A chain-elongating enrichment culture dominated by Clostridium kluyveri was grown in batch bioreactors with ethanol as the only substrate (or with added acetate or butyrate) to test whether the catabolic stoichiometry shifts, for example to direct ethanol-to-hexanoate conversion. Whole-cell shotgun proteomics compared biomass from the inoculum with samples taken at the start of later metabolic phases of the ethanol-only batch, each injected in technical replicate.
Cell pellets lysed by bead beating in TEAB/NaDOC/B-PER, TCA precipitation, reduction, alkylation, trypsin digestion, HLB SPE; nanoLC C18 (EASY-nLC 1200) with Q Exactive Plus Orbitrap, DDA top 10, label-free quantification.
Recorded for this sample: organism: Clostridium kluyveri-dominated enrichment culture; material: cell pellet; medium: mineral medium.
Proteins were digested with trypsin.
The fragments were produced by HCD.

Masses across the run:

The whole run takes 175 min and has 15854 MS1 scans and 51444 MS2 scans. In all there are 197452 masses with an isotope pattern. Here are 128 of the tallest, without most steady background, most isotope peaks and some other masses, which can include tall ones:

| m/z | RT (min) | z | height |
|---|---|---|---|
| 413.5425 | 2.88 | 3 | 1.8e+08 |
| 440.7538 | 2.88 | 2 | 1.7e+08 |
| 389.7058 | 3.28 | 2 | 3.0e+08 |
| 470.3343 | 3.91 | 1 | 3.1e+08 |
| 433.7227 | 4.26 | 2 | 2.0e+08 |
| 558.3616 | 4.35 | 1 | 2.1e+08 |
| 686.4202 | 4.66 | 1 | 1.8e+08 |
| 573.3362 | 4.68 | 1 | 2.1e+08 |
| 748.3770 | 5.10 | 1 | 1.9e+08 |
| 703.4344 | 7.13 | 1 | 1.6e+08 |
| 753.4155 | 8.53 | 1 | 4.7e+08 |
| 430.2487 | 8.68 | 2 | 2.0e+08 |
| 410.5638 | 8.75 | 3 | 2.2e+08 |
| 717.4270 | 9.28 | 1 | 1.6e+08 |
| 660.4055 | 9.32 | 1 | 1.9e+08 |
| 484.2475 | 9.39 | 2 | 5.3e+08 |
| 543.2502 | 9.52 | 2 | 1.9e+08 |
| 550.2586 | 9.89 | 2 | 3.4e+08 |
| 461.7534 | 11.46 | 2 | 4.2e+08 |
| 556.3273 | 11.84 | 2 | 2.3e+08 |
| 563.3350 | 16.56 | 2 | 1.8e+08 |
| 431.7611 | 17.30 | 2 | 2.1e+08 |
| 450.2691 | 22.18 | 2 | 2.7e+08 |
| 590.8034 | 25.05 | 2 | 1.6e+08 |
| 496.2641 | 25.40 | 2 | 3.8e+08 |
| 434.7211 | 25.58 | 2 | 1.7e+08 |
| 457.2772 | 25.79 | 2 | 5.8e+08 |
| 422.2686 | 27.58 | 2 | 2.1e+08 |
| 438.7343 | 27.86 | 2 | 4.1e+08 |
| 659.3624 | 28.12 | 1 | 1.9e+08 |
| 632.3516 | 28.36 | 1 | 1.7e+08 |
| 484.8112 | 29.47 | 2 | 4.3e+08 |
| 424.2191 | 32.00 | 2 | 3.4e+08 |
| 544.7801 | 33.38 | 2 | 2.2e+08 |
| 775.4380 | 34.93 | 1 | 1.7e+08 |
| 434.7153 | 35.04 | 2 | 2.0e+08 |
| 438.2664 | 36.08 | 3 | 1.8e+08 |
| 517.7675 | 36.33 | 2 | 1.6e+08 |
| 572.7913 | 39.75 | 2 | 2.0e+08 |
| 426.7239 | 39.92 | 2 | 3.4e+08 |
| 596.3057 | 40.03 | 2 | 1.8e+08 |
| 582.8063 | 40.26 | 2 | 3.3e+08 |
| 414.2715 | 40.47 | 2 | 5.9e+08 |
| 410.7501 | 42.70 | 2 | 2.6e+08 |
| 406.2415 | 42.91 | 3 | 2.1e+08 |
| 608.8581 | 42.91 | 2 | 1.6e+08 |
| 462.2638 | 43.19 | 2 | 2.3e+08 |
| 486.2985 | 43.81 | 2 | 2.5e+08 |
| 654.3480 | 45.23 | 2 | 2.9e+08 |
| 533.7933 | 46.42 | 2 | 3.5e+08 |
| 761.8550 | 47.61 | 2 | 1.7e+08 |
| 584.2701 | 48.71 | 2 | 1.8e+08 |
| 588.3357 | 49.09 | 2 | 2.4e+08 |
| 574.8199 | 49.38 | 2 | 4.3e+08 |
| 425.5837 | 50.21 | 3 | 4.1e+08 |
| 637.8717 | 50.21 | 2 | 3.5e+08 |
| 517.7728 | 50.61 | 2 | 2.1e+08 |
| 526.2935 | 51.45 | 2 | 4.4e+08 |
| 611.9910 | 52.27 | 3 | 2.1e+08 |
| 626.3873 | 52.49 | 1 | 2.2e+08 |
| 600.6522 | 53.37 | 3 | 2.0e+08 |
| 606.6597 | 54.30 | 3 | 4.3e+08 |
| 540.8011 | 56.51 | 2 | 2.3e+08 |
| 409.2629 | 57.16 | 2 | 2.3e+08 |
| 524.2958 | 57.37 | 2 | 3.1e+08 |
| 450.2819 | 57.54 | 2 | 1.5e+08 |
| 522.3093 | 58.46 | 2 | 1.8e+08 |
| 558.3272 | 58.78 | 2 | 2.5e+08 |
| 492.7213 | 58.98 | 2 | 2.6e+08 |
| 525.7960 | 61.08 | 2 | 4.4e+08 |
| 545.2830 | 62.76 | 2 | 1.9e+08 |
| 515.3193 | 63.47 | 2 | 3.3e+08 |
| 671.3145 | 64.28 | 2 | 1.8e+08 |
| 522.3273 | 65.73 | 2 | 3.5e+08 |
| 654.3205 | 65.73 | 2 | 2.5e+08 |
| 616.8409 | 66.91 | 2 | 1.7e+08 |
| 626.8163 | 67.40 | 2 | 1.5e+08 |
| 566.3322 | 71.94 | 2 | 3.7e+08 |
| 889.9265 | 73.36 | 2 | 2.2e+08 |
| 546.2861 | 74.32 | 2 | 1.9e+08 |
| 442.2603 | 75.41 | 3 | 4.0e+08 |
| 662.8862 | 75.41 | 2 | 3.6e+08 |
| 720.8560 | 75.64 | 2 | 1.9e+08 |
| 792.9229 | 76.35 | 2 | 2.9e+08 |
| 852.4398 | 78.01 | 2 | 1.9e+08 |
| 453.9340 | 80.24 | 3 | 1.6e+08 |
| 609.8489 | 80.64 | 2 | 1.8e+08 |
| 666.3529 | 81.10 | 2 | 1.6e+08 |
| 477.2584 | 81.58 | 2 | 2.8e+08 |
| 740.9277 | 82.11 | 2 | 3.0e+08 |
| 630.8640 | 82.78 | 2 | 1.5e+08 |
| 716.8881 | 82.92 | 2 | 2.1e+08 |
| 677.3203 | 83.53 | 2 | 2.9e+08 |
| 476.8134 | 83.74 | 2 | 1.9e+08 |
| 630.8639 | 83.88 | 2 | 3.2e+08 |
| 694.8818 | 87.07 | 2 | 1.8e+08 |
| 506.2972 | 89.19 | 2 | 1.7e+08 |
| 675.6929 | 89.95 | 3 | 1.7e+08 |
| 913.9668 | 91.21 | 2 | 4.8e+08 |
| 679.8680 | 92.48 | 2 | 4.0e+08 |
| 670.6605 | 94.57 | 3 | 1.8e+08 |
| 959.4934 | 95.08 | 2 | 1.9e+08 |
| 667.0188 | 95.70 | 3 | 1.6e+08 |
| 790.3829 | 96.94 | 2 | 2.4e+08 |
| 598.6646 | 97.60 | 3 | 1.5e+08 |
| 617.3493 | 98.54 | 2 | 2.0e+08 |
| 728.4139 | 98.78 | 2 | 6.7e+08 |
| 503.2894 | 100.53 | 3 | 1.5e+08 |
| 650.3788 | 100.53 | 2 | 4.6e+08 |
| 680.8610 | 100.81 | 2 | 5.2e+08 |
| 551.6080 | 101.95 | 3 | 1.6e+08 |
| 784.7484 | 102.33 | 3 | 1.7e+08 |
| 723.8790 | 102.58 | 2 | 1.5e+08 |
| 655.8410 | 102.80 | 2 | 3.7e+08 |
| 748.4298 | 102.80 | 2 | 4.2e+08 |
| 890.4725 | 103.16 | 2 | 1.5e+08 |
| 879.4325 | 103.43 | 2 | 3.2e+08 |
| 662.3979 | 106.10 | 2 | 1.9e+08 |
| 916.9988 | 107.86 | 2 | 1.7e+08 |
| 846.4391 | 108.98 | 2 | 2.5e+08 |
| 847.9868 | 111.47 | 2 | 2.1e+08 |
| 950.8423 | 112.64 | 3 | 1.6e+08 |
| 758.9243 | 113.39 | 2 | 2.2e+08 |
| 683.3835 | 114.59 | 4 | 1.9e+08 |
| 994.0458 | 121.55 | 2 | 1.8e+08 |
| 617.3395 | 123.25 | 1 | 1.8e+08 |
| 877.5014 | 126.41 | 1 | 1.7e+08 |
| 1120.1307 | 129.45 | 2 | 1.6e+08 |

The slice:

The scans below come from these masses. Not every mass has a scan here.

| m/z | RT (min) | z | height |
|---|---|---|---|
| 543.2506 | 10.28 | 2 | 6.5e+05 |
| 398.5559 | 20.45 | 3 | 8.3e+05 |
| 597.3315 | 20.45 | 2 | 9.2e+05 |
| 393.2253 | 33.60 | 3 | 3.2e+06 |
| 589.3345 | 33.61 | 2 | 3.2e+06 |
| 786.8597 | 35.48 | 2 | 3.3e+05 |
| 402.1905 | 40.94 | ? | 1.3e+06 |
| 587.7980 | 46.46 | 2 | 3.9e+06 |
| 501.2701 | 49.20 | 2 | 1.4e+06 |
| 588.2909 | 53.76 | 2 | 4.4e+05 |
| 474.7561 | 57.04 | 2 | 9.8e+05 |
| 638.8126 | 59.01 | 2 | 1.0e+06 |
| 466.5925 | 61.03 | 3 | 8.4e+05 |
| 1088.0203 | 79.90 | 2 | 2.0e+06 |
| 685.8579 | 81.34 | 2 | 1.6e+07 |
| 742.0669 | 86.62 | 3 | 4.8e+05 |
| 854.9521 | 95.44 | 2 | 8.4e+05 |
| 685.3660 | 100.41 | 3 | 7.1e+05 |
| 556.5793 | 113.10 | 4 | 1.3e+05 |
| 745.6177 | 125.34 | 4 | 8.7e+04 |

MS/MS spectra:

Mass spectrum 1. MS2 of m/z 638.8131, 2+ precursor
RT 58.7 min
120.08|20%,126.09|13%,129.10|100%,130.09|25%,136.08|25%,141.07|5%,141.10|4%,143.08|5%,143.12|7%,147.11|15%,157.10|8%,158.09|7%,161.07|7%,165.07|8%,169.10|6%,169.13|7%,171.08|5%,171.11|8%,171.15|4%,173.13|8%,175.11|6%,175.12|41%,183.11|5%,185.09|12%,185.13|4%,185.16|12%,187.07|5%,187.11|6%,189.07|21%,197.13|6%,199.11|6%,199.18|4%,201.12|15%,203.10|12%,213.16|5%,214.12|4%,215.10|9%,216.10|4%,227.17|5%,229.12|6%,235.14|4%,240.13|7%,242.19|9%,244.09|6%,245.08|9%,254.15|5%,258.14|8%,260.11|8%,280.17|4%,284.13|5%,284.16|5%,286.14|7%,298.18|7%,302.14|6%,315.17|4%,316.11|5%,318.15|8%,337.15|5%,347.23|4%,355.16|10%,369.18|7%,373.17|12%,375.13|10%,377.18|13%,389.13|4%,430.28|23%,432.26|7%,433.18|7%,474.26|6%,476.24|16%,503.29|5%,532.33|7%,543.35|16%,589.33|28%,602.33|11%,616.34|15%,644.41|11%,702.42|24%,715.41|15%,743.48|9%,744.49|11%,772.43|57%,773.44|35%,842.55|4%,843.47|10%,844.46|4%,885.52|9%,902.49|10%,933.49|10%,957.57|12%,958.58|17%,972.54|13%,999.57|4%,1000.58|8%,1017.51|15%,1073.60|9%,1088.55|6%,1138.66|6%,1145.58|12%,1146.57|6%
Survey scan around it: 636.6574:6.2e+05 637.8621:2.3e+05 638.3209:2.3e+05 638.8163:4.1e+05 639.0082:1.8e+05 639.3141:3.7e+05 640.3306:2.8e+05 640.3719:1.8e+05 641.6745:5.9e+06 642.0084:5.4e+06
Peak annotations:
158.09  y(1)-NH3
161.07  a(2)
175.12  y(1)
189.07  b(2)
244.09  internal GAD
260.11  b(3)
302.14  internal VSD
316.11  internal ADE
375.13  b(4)
377.18  y(3)
476.24  y(4)
589.33  y(5)
702.42  y(6)
773.44  y(7)
902.49  y(8)
1017.51  y(9)
1088.55  y(10)
1145.58  y(11)
Interpretation: MGADEAILVSDR
Match confidence: near certain, 99%

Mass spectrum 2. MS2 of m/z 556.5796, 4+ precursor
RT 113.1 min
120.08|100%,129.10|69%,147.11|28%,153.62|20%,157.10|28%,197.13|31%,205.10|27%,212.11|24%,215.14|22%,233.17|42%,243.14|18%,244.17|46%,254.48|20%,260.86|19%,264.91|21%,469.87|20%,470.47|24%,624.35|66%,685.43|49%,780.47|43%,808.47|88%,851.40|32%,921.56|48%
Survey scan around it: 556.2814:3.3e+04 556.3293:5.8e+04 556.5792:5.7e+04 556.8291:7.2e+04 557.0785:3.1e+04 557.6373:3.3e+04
Peak annotations:
129.10  y(1)-H2O
147.11  y(1)
244.17  y(2)
624.35  b(6)
685.43  y(6)
780.47  a(8)
808.47  b(8)
921.56  b(9)
Interpretation: AALRPDLAILTMTGILEAKPK as its M+1 isotope
Match confidence: very likely, 90%

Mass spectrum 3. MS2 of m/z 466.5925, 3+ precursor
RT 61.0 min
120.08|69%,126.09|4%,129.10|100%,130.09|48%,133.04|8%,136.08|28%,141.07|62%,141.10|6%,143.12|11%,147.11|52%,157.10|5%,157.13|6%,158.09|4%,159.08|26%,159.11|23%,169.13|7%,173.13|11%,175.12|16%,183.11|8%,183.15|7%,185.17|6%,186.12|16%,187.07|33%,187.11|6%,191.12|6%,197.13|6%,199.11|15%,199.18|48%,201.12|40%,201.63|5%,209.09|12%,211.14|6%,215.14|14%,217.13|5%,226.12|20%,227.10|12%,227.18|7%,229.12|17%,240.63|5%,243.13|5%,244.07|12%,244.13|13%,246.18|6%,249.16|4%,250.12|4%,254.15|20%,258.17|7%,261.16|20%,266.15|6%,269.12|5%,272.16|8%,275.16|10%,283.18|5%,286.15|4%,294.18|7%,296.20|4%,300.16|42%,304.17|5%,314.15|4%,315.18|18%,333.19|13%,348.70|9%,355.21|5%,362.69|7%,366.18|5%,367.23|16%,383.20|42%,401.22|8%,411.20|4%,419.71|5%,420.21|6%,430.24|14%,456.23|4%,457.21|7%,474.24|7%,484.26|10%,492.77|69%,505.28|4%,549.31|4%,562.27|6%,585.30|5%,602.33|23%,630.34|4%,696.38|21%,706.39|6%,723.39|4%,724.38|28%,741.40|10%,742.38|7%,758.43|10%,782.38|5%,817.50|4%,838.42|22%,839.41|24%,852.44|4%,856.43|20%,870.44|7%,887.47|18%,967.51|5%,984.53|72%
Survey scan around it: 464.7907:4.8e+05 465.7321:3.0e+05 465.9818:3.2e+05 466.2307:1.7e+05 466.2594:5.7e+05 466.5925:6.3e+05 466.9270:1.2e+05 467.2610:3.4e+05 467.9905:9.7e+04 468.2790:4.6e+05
Peak annotations:
120.08  imm. F
129.10  y(1)-H2O
130.09  y(1)-NH3
147.11  y(1)
159.08  a(2)
187.07  b(2)
244.13  y(2)-NH3
261.16  y(2)
272.16  a(3)
300.16  b(3)
383.20  internal PER
456.23  internal PPFN
484.26  y(8)-NH3++
492.77  y(8)++
505.28  y(4)
549.31  y(9)++
585.30  y(5)-NH3
602.33  y(5)
724.38  internal PERPPF
741.40  y(6)-NH3
758.43  y(6)
870.44  y(7)-NH3
887.47  y(7)
984.53  y(8)
Interpretation: ADLIPERPPFNK as its M+1 isotope
Match confidence: near certain, 99%

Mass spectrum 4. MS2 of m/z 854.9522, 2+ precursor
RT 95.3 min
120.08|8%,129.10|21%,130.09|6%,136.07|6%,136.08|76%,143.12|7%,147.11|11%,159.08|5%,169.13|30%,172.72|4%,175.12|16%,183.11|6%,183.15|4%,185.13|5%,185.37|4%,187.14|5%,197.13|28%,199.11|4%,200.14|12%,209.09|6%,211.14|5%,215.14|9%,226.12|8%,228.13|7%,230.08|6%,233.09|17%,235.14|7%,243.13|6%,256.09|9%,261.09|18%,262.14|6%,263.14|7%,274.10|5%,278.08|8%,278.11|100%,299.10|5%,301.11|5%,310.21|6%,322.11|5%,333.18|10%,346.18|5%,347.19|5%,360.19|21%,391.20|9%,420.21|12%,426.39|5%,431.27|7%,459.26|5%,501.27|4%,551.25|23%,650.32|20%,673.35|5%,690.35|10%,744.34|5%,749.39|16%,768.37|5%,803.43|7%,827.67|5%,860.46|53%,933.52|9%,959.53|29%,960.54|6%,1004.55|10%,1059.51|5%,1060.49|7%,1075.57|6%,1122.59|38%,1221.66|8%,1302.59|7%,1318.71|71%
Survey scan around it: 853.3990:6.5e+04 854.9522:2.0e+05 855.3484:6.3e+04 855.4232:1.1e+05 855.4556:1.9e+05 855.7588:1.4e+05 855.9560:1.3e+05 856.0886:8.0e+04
Peak annotations:
136.08  imm. Y
169.13  internal PV-CO
175.12  y(1)
183.15  internal IP-CO
197.13  internal PV
200.14  internal NI-CO
211.14  internal IP
228.13  internal NI
235.14  internal VY-CO
261.09  b(2)-NH3
263.14  internal VY
278.11  b(2)
310.21  internal IPV
360.19  internal PVY
391.20  b(3)
459.26  internal PVYV
690.35  y(6)
803.43  y(7)
860.46  y(8)
959.53  y(9)
1122.59  y(10)
1221.66  y(11)
1318.71  y(12)
Interpretation: YNIPVYVGLSNSNIR
Match confidence: near certain, 99%

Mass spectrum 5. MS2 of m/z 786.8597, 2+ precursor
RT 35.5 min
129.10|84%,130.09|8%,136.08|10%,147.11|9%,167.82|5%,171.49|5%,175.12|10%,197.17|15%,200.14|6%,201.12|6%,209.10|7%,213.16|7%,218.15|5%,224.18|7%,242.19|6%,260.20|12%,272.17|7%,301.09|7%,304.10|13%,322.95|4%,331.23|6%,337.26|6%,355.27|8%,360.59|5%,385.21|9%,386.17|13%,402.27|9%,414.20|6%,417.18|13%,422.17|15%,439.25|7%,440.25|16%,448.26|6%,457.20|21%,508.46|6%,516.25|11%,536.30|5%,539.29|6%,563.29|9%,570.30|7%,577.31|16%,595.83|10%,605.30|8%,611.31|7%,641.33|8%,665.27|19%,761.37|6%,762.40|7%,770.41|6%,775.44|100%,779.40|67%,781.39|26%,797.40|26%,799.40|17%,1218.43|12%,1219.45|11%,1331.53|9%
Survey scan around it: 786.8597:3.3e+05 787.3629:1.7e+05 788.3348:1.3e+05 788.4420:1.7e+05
Peak annotations:
129.10  y(1)-H2O
130.09  y(1)-NH3
147.11  y(1)
224.18  b(2)-H2O
242.19  b(2)
337.26  b(3)-H2O
355.27  b(3)
422.17  y(3)
665.27  y(5)
1218.43  y(10)
1331.53  y(11)
Interpretation: KLIGDDEHGWC(+57.02)DK
Match confidence: very likely, 90%

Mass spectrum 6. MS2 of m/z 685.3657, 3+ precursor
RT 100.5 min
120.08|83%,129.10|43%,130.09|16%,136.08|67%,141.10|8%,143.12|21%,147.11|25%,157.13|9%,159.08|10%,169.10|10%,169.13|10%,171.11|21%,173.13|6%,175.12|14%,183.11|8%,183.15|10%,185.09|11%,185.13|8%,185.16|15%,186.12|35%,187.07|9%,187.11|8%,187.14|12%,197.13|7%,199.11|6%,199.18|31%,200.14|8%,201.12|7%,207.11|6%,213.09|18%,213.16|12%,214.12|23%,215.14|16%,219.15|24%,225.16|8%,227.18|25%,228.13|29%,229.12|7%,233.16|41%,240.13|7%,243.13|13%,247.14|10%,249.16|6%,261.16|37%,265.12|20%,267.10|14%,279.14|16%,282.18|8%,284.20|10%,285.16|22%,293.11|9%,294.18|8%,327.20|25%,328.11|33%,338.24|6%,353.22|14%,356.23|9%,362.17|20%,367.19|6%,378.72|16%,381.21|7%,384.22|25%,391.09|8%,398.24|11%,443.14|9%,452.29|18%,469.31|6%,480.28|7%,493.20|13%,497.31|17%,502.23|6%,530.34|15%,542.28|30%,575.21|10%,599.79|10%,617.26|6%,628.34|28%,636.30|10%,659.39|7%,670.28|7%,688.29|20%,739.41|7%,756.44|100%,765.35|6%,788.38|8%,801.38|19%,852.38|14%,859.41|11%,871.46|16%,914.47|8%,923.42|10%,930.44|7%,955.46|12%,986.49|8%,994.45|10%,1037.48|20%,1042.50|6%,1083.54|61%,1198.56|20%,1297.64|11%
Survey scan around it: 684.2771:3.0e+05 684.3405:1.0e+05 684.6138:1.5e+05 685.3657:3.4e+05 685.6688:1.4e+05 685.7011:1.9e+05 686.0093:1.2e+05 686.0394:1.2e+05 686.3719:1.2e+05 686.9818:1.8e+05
Peak annotations:
120.08  imm. F
129.10  y(1)-H2O
130.09  y(1)-NH3
143.12  a(2)
147.11  y(1)
171.11  b(2)
200.14  y(3)-NH3++
284.20  b(3)
285.16  internal GIN
327.20  internal INV
328.11  internal DPD
362.17  internal FVD
378.72  y(6)++
381.21  b(4)-NH3
384.22  internal GINV
398.24  b(4)
443.14  internal DPDD
469.31  a(5)
480.28  b(5)-NH3
497.31  b(5)
530.34  y(4)
542.28  y(9)++
599.79  y(10)++
659.39  y(5)
739.41  y(6)-NH3
756.44  y(6)
871.46  y(7)
986.49  y(8)
1083.54  y(9)
1297.64  y(11)
Interpretation: LGINVIFVDPDDPENIRK
Match confidence: near certain, 99%

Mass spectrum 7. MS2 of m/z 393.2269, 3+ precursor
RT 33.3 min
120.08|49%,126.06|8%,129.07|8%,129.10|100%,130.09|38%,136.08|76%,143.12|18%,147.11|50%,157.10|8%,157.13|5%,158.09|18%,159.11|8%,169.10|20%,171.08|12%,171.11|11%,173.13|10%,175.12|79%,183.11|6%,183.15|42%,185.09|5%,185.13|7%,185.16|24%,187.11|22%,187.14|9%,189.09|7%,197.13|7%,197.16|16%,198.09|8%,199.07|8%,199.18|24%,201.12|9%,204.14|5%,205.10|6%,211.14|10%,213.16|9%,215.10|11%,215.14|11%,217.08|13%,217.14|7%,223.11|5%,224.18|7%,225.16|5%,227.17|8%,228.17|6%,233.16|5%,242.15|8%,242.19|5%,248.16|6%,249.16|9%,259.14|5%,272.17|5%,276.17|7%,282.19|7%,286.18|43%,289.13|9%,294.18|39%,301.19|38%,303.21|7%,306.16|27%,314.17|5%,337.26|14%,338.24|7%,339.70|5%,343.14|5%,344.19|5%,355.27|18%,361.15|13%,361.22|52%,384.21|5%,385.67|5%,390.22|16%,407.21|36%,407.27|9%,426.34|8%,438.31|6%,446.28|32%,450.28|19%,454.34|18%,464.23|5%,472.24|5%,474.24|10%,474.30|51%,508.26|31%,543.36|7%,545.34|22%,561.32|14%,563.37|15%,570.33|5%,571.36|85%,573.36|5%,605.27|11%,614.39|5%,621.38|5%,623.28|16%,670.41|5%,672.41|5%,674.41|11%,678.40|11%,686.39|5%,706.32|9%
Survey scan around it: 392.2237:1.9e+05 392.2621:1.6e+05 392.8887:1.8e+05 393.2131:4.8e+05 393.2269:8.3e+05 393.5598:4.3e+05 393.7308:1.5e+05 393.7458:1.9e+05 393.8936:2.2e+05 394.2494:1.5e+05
Peak annotations:
158.09  y(1)-NH3
175.12  y(1)
224.18  b(2)-H2O
225.16  b(2)-NH3
242.19  b(2)
289.13  y(2)-NH3
306.16  y(2)
337.26  b(3)-H2O
355.27  b(3)
407.21  y(3)
426.34  a(4)
454.34  b(4)
508.26  y(4)
605.27  y(5)-H2O
623.28  y(5)
670.41  b(6)
706.32  y(6)-H2O
Interpretation: KLLVTDTTMR
Match confidence: near certain, 99%

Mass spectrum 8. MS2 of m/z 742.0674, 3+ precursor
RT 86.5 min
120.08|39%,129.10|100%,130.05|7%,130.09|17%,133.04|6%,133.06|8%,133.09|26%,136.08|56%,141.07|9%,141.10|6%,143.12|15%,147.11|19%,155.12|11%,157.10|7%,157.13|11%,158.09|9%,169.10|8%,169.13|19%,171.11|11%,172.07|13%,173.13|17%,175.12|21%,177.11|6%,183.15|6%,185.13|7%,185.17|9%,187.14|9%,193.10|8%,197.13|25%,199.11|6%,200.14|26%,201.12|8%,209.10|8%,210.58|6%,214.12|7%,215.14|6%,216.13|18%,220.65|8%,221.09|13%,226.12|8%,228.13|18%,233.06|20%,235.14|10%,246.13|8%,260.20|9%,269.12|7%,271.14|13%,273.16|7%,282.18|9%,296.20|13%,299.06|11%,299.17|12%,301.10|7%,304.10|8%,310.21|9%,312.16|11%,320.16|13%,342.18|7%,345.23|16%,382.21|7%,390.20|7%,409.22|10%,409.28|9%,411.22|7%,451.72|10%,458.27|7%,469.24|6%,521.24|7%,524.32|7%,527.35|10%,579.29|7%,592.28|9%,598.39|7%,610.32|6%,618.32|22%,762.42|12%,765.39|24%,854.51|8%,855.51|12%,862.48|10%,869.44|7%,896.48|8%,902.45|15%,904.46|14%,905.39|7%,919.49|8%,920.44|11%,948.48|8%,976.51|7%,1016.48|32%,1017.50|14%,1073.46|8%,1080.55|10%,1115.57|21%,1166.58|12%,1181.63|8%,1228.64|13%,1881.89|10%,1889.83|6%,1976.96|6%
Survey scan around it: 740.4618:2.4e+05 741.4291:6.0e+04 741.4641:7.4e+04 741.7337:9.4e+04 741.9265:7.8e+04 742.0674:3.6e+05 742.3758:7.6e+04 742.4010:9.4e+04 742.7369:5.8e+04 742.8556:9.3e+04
Peak annotations:
120.08  imm. F
158.09  y(1)-NH3
175.12  y(1)
199.11  b(2)-NH3
216.13  b(2)
271.14  internal GNV
273.16  b(3)
296.20  internal PVV
312.16  internal VDP
342.18  b(7)-NH3++
345.23  y(3)
409.28  internal PVVL
411.22  internal VVDP
451.72  y(8)++
469.24  b(5)-NH3
618.32  y(6)
762.42  y(14)++
765.39  y(7)
896.48  b(9)
902.45  y(8)
1016.48  y(9)
1115.57  y(10)
1228.64  y(11)
Interpretation: SKGNVVDPVVLVNHFGTDAVR as its M+1 isotope
Match confidence: near certain, 98%

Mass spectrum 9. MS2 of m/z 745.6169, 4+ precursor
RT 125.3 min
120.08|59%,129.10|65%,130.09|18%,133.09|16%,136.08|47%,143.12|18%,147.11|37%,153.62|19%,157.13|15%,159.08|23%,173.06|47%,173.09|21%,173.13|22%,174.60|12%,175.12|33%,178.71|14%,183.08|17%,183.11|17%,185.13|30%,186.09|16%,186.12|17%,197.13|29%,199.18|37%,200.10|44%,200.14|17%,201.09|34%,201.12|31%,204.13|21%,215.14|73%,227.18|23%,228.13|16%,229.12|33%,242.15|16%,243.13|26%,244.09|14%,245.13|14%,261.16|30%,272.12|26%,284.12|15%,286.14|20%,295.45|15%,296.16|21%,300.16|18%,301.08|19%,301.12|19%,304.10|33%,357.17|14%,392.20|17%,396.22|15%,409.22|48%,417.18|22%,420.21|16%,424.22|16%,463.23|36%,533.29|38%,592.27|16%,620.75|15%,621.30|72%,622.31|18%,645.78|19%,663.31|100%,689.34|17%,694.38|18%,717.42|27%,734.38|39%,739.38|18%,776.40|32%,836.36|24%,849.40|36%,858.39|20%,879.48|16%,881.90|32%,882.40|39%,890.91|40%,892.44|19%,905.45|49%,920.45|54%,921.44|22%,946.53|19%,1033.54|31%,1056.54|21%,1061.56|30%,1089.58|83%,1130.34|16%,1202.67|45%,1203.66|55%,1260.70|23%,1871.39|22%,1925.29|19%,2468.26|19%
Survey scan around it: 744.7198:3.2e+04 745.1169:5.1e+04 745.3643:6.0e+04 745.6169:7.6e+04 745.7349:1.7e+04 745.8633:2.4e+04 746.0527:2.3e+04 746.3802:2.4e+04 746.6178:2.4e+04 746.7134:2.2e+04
Peak annotations: no ion series assigned
Interpretation: unassigned

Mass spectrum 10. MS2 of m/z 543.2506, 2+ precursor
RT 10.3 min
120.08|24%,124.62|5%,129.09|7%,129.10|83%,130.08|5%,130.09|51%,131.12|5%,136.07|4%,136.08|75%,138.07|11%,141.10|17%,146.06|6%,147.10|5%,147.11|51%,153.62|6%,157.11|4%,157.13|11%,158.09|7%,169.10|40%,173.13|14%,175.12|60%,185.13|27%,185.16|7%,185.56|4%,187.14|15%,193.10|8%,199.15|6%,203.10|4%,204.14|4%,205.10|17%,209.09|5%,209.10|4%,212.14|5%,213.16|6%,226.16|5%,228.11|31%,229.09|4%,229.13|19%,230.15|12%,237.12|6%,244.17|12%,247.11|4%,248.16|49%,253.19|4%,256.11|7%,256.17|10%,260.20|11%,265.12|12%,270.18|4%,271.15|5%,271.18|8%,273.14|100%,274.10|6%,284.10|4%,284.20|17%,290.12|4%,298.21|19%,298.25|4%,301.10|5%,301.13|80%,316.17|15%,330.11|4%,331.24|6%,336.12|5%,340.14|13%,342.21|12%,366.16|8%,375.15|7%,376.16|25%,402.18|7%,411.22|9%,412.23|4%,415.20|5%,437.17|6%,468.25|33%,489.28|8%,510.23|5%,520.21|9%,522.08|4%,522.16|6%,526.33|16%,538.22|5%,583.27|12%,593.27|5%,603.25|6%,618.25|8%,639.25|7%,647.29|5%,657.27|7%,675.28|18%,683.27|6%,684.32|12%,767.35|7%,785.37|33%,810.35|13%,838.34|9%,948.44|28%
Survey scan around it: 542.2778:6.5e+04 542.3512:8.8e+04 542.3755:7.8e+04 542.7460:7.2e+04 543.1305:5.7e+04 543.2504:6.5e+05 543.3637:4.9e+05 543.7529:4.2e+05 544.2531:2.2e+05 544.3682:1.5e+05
Peak annotations:
129.10  y(1)-H2O
130.09  y(1)-NH3
136.08  imm. Y
147.11  y(1)
203.10  internal TT
230.15  y(2)-H2O
237.12  internal YT-CO
247.11  internal YT-H2O
248.16  y(2)
265.12  internal YT
273.14  a(2)
274.10  internal TDG
301.13  b(2)
336.12  internal DGY
402.18  b(3)
411.22  y(3)
437.17  internal TDGY
468.25  y(4)
583.27  y(5)
618.25  b(5)
657.27  b(6)-H2O
675.28  b(6)
684.32  y(6)
767.35  y(7)-H2O
785.37  y(7)
810.35  a(7)
838.34  b(7)
948.44  y(8)
Interpretation: HYTTDGYTK
Match confidence: near certain, 99%

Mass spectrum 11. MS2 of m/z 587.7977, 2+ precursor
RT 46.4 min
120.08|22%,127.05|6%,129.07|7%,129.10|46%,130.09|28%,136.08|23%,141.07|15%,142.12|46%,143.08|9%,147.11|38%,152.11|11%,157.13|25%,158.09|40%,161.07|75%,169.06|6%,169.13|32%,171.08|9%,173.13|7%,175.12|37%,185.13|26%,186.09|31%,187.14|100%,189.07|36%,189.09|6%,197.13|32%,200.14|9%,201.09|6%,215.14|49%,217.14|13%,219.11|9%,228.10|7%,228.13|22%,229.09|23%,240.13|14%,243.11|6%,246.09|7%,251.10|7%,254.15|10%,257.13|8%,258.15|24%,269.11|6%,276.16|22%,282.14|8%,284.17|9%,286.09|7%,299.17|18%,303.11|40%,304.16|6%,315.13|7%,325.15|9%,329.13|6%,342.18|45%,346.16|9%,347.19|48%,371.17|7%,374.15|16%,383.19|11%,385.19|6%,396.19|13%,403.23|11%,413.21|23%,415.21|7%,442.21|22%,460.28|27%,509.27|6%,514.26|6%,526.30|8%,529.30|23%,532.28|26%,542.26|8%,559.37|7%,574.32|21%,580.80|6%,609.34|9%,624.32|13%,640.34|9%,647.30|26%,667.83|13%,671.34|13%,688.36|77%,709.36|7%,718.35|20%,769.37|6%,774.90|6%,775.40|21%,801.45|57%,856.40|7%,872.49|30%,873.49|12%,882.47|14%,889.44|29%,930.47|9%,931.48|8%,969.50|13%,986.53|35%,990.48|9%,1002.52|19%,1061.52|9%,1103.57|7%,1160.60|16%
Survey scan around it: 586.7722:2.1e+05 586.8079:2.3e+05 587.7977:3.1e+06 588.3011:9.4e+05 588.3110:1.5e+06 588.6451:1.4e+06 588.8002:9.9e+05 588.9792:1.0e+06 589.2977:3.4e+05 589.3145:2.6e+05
Peak annotations:
129.10  y(1)-H2O
130.09  y(1)-NH3
147.11  y(1)
161.07  a(2)
189.07  b(2)
258.15  y(2)-H2O
276.16  y(2)
286.09  b(3)-NH3
299.17  internal NAL
303.11  b(3)
342.18  internal LNN
346.16  a(4)
347.19  y(3)
374.15  b(4)
413.21  internal NALN
460.28  y(4)
574.32  y(5)
671.34  y(6)-NH3
688.36  y(6)
801.45  y(7)
969.50  y(9)-NH3
986.53  y(9)
Interpretation: GMNALNNLAEK
Match confidence: near certain, 99%

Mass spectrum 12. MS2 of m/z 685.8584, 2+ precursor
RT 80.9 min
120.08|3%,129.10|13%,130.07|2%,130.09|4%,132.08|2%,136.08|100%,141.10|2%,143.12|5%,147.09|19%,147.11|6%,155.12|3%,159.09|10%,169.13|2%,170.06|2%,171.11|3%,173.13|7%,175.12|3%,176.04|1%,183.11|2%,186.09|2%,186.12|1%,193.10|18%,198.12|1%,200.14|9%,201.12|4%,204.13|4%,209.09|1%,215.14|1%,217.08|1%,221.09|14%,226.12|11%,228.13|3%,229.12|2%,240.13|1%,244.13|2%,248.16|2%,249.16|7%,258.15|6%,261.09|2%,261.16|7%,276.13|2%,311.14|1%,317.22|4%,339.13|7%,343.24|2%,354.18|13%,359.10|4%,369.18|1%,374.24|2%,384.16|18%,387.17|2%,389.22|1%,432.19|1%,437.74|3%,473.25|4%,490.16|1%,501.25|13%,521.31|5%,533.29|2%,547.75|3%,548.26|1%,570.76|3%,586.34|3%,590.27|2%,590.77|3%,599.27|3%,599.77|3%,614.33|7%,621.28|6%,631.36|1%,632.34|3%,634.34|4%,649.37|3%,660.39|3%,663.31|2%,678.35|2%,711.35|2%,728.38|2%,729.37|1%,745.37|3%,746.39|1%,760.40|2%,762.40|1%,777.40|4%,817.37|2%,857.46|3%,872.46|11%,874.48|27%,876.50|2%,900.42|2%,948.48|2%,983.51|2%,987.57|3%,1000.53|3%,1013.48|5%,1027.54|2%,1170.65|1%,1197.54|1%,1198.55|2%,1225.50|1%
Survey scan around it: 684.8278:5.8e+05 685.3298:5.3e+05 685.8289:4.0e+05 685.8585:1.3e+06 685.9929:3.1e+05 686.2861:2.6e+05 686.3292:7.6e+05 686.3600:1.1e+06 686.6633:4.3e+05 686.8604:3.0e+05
Peak annotations:
120.08  imm. F
129.10  y(1)-H2O
130.09  y(1)-NH3
136.08  imm. Y
147.11  y(1)
193.10  a(2)
198.12  internal PQ-CO
200.14  internal IN-CO
221.09  b(2)
226.12  internal PQ
228.13  internal IN
244.13  y(2)-NH3
261.16  y(2)
276.13  internal QF
354.18  internal PQQ
374.24  y(3)
384.16  b(3)
389.22  y(6)++
437.74  y(7)++
501.25  internal PQQF
521.31  y(4)
614.33  internal PQQFI
632.34  y(5)-NH3
649.37  y(5)
728.38  internal PQQFIN
760.40  y(6)-NH3
857.46  y(7)-NH3
874.48  y(7)
987.57  y(8)
Interpretation: GYYIPQQFINK
Match confidence: near certain, 99%

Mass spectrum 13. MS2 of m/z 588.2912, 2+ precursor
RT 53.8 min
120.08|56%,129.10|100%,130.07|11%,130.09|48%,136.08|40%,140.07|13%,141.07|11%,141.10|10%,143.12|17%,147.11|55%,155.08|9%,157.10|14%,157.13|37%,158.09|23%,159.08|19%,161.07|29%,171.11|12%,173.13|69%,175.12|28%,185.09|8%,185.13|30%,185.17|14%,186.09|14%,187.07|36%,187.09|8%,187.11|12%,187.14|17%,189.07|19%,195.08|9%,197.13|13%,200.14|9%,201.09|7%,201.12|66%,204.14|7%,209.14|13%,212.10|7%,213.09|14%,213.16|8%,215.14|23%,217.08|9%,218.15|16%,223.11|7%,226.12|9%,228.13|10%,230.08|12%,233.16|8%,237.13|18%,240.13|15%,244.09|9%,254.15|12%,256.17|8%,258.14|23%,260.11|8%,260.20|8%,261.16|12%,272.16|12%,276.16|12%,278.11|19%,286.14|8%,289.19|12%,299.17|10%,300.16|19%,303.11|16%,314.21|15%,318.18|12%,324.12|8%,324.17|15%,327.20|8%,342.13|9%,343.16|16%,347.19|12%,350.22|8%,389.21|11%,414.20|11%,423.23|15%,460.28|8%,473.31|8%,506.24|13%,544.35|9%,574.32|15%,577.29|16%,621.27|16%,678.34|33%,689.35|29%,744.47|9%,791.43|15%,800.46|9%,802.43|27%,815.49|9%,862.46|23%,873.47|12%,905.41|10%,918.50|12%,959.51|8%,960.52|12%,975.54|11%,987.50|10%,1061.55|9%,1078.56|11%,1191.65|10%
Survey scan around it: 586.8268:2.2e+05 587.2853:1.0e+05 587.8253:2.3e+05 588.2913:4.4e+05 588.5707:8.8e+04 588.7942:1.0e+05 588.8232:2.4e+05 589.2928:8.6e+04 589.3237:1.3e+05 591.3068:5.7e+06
Compared with scan 11, the neutral mass is about 0.99 Da heavier. Recurring here: that scan's b(2), b(3), y(1), y(2), y(3), y(4) and y(5). Moved by the same mass: scan 11's y(6) to 689.35, y(7) to 802.43, y(9) to 987.50.
Peak annotations:
129.10  y(1)-H2O
130.09  y(1)-NH3
147.11  y(1)
161.07  a(2)
189.07  b(2)
258.14  y(2)-H2O
276.16  y(2)
303.11  b(3)
347.19  y(3)
460.28  y(4)
574.32  y(5)
689.35  y(6)
802.43  y(7)
873.47  y(8)
987.50  y(9)
Interpretation: GMNALN(+0.98)NLAEK
Match confidence: very likely, 95%

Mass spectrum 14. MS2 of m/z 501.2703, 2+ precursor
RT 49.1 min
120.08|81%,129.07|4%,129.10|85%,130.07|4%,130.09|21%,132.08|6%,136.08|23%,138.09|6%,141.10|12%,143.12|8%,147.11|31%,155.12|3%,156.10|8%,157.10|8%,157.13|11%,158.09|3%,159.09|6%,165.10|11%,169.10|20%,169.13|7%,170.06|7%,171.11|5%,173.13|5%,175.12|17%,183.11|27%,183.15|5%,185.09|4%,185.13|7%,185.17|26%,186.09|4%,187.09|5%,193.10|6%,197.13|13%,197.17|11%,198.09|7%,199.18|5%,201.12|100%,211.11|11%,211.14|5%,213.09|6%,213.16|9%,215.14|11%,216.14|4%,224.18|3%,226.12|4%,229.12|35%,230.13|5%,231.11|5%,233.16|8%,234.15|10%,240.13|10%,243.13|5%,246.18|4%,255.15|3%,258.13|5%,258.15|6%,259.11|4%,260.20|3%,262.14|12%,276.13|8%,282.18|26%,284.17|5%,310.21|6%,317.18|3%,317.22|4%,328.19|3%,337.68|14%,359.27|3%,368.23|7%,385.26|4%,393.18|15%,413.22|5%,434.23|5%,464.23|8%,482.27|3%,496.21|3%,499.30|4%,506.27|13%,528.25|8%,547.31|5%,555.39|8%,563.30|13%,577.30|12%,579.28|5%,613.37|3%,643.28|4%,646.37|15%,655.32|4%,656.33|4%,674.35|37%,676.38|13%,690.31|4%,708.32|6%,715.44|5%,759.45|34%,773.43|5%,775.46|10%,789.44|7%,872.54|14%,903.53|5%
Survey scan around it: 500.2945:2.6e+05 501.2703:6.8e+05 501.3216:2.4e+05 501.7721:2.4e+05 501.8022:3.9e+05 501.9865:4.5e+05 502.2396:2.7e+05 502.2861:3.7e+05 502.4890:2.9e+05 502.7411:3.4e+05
Peak annotations:
129.10  y(1)-H2O
130.09  y(1)-NH3
147.11  y(1)
201.12  a(2)
211.11  b(2)-H2O
229.12  b(2)
262.14  y(2)
282.18  internal PAL
328.19  b(3)
337.68  y(6)++
393.18  y(3)
413.22  internal PALM
506.27  y(4)
528.25  internal PALMD
577.30  y(5)
674.35  y(6)
773.43  y(7)
Interpretation: EVVPALMDK
Match confidence: near certain, 99%

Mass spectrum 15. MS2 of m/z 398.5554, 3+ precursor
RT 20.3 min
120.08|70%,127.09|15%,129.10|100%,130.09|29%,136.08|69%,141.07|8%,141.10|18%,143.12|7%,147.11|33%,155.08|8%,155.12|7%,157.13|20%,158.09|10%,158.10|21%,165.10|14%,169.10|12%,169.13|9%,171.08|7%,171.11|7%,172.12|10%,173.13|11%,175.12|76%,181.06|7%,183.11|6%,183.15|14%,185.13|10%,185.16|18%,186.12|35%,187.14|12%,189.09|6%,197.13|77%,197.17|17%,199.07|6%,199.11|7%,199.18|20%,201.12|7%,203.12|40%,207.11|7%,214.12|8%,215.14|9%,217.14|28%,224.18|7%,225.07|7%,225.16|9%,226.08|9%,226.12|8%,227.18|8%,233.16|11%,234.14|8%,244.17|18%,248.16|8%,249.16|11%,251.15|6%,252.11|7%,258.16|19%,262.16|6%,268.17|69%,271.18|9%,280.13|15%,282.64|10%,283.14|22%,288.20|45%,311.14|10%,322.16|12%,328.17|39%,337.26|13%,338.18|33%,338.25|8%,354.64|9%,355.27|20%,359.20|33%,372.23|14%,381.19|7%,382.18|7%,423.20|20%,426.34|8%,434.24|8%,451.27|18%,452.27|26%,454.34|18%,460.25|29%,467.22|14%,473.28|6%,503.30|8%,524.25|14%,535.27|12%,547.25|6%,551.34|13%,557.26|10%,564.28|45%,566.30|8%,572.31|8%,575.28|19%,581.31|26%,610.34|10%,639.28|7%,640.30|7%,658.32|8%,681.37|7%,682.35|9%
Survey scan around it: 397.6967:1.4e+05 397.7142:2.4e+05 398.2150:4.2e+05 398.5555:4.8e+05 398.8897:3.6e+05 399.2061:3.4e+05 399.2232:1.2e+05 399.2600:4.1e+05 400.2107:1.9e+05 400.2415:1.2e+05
Compared with scan 7, the neutral mass is about 15.99 Da heavier. Recurring here: that scan's b(3), b(4) and y(1). Shifted by that mass: that scan's y(3) to 423.20, y(4) to 524.25, y(5) to 639.28.
Peak annotations:
158.09  y(1)-NH3
169.13  b(3)-H2O++
175.12  y(1)
224.18  b(2)-H2O
225.16  b(2)-NH3
258.16  y(2)-CH4SO
311.14  y(5)-H2O++
322.16  y(2)
337.26  b(3)-H2O
338.25  b(3)-NH3
355.27  b(3)
359.20  y(3)-CH4SO
423.20  y(3)
426.34  a(4)
454.34  b(4)
460.25  y(4)-CH4SO
524.25  y(4)
575.28  y(5)-CH4SO
639.28  y(5)
Interpretation: KLLVTDTTM(+15.99)R
Match confidence: very likely, 90%

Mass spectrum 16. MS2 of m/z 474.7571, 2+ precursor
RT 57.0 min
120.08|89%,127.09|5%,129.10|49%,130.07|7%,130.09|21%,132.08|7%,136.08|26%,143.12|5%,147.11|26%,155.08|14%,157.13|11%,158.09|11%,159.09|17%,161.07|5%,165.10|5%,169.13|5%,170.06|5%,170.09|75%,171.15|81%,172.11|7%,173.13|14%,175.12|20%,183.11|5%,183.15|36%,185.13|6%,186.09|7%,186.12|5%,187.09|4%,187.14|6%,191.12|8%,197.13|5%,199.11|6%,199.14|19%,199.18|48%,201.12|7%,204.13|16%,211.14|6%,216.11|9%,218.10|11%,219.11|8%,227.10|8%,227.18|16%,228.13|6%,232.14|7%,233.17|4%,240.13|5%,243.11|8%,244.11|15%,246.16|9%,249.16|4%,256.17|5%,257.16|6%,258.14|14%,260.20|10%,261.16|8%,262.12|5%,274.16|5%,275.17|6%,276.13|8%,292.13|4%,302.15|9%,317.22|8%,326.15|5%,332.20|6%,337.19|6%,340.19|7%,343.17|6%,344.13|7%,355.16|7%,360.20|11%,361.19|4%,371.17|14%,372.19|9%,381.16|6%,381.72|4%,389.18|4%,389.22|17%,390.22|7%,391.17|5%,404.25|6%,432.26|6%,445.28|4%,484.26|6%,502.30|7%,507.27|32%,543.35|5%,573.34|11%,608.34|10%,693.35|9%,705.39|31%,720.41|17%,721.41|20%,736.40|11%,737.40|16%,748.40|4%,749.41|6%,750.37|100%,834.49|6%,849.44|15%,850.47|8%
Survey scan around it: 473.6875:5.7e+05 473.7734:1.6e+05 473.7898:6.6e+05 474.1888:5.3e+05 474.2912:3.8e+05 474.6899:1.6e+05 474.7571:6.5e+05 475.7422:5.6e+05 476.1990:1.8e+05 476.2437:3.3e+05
Peak annotations:
120.08  imm. F
158.09  y(1)-NH3
159.09  imm. W
171.15  a(2)
175.12  y(1)
199.14  b(2)
232.14  y(2)
256.17  b(3)
343.17  y(3)-NH3
360.20  y(3)
391.17  internal GWF
507.27  y(4)
693.35  y(5)
750.37  y(6)
849.44  y(7)
Interpretation: VVGWFQGR
Match confidence: near certain, 99%

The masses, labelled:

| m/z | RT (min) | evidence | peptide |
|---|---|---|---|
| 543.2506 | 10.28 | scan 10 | HYTTDGYTK |
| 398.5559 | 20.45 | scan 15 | KLLVTDTTM(+15.99)R |
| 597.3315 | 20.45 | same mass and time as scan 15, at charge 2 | KLLVTDTTM(+15.99)R |
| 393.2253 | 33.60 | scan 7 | KLLVTDTTMR |
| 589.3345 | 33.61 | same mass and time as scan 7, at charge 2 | KLLVTDTTMR |
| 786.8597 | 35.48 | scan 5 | KLIGDDEHGWC(+57.02)DK |
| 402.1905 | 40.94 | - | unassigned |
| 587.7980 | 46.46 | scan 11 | GMNALNNLAEK |
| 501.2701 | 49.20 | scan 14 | EVVPALMDK |
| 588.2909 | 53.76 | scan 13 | GMNALN(+0.98)NLAEK |
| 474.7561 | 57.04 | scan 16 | VVGWFQGR |
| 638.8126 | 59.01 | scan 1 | MGADEAILVSDR |
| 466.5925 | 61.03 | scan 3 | ADLIPERPPFNK as its M+1 isotope |
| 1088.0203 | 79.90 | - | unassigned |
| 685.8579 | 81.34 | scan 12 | GYYIPQQFINK |
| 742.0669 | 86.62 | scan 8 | SKGNVVDPVVLVNHFGTDAVR as its M+1 isotope |
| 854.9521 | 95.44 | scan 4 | YNIPVYVGLSNSNIR |
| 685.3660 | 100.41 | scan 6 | LGINVIFVDPDDPENIRK |
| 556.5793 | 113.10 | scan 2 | AALRPDLAILTMTGILEAKPK as its M+1 isotope |
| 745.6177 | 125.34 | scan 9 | unassigned |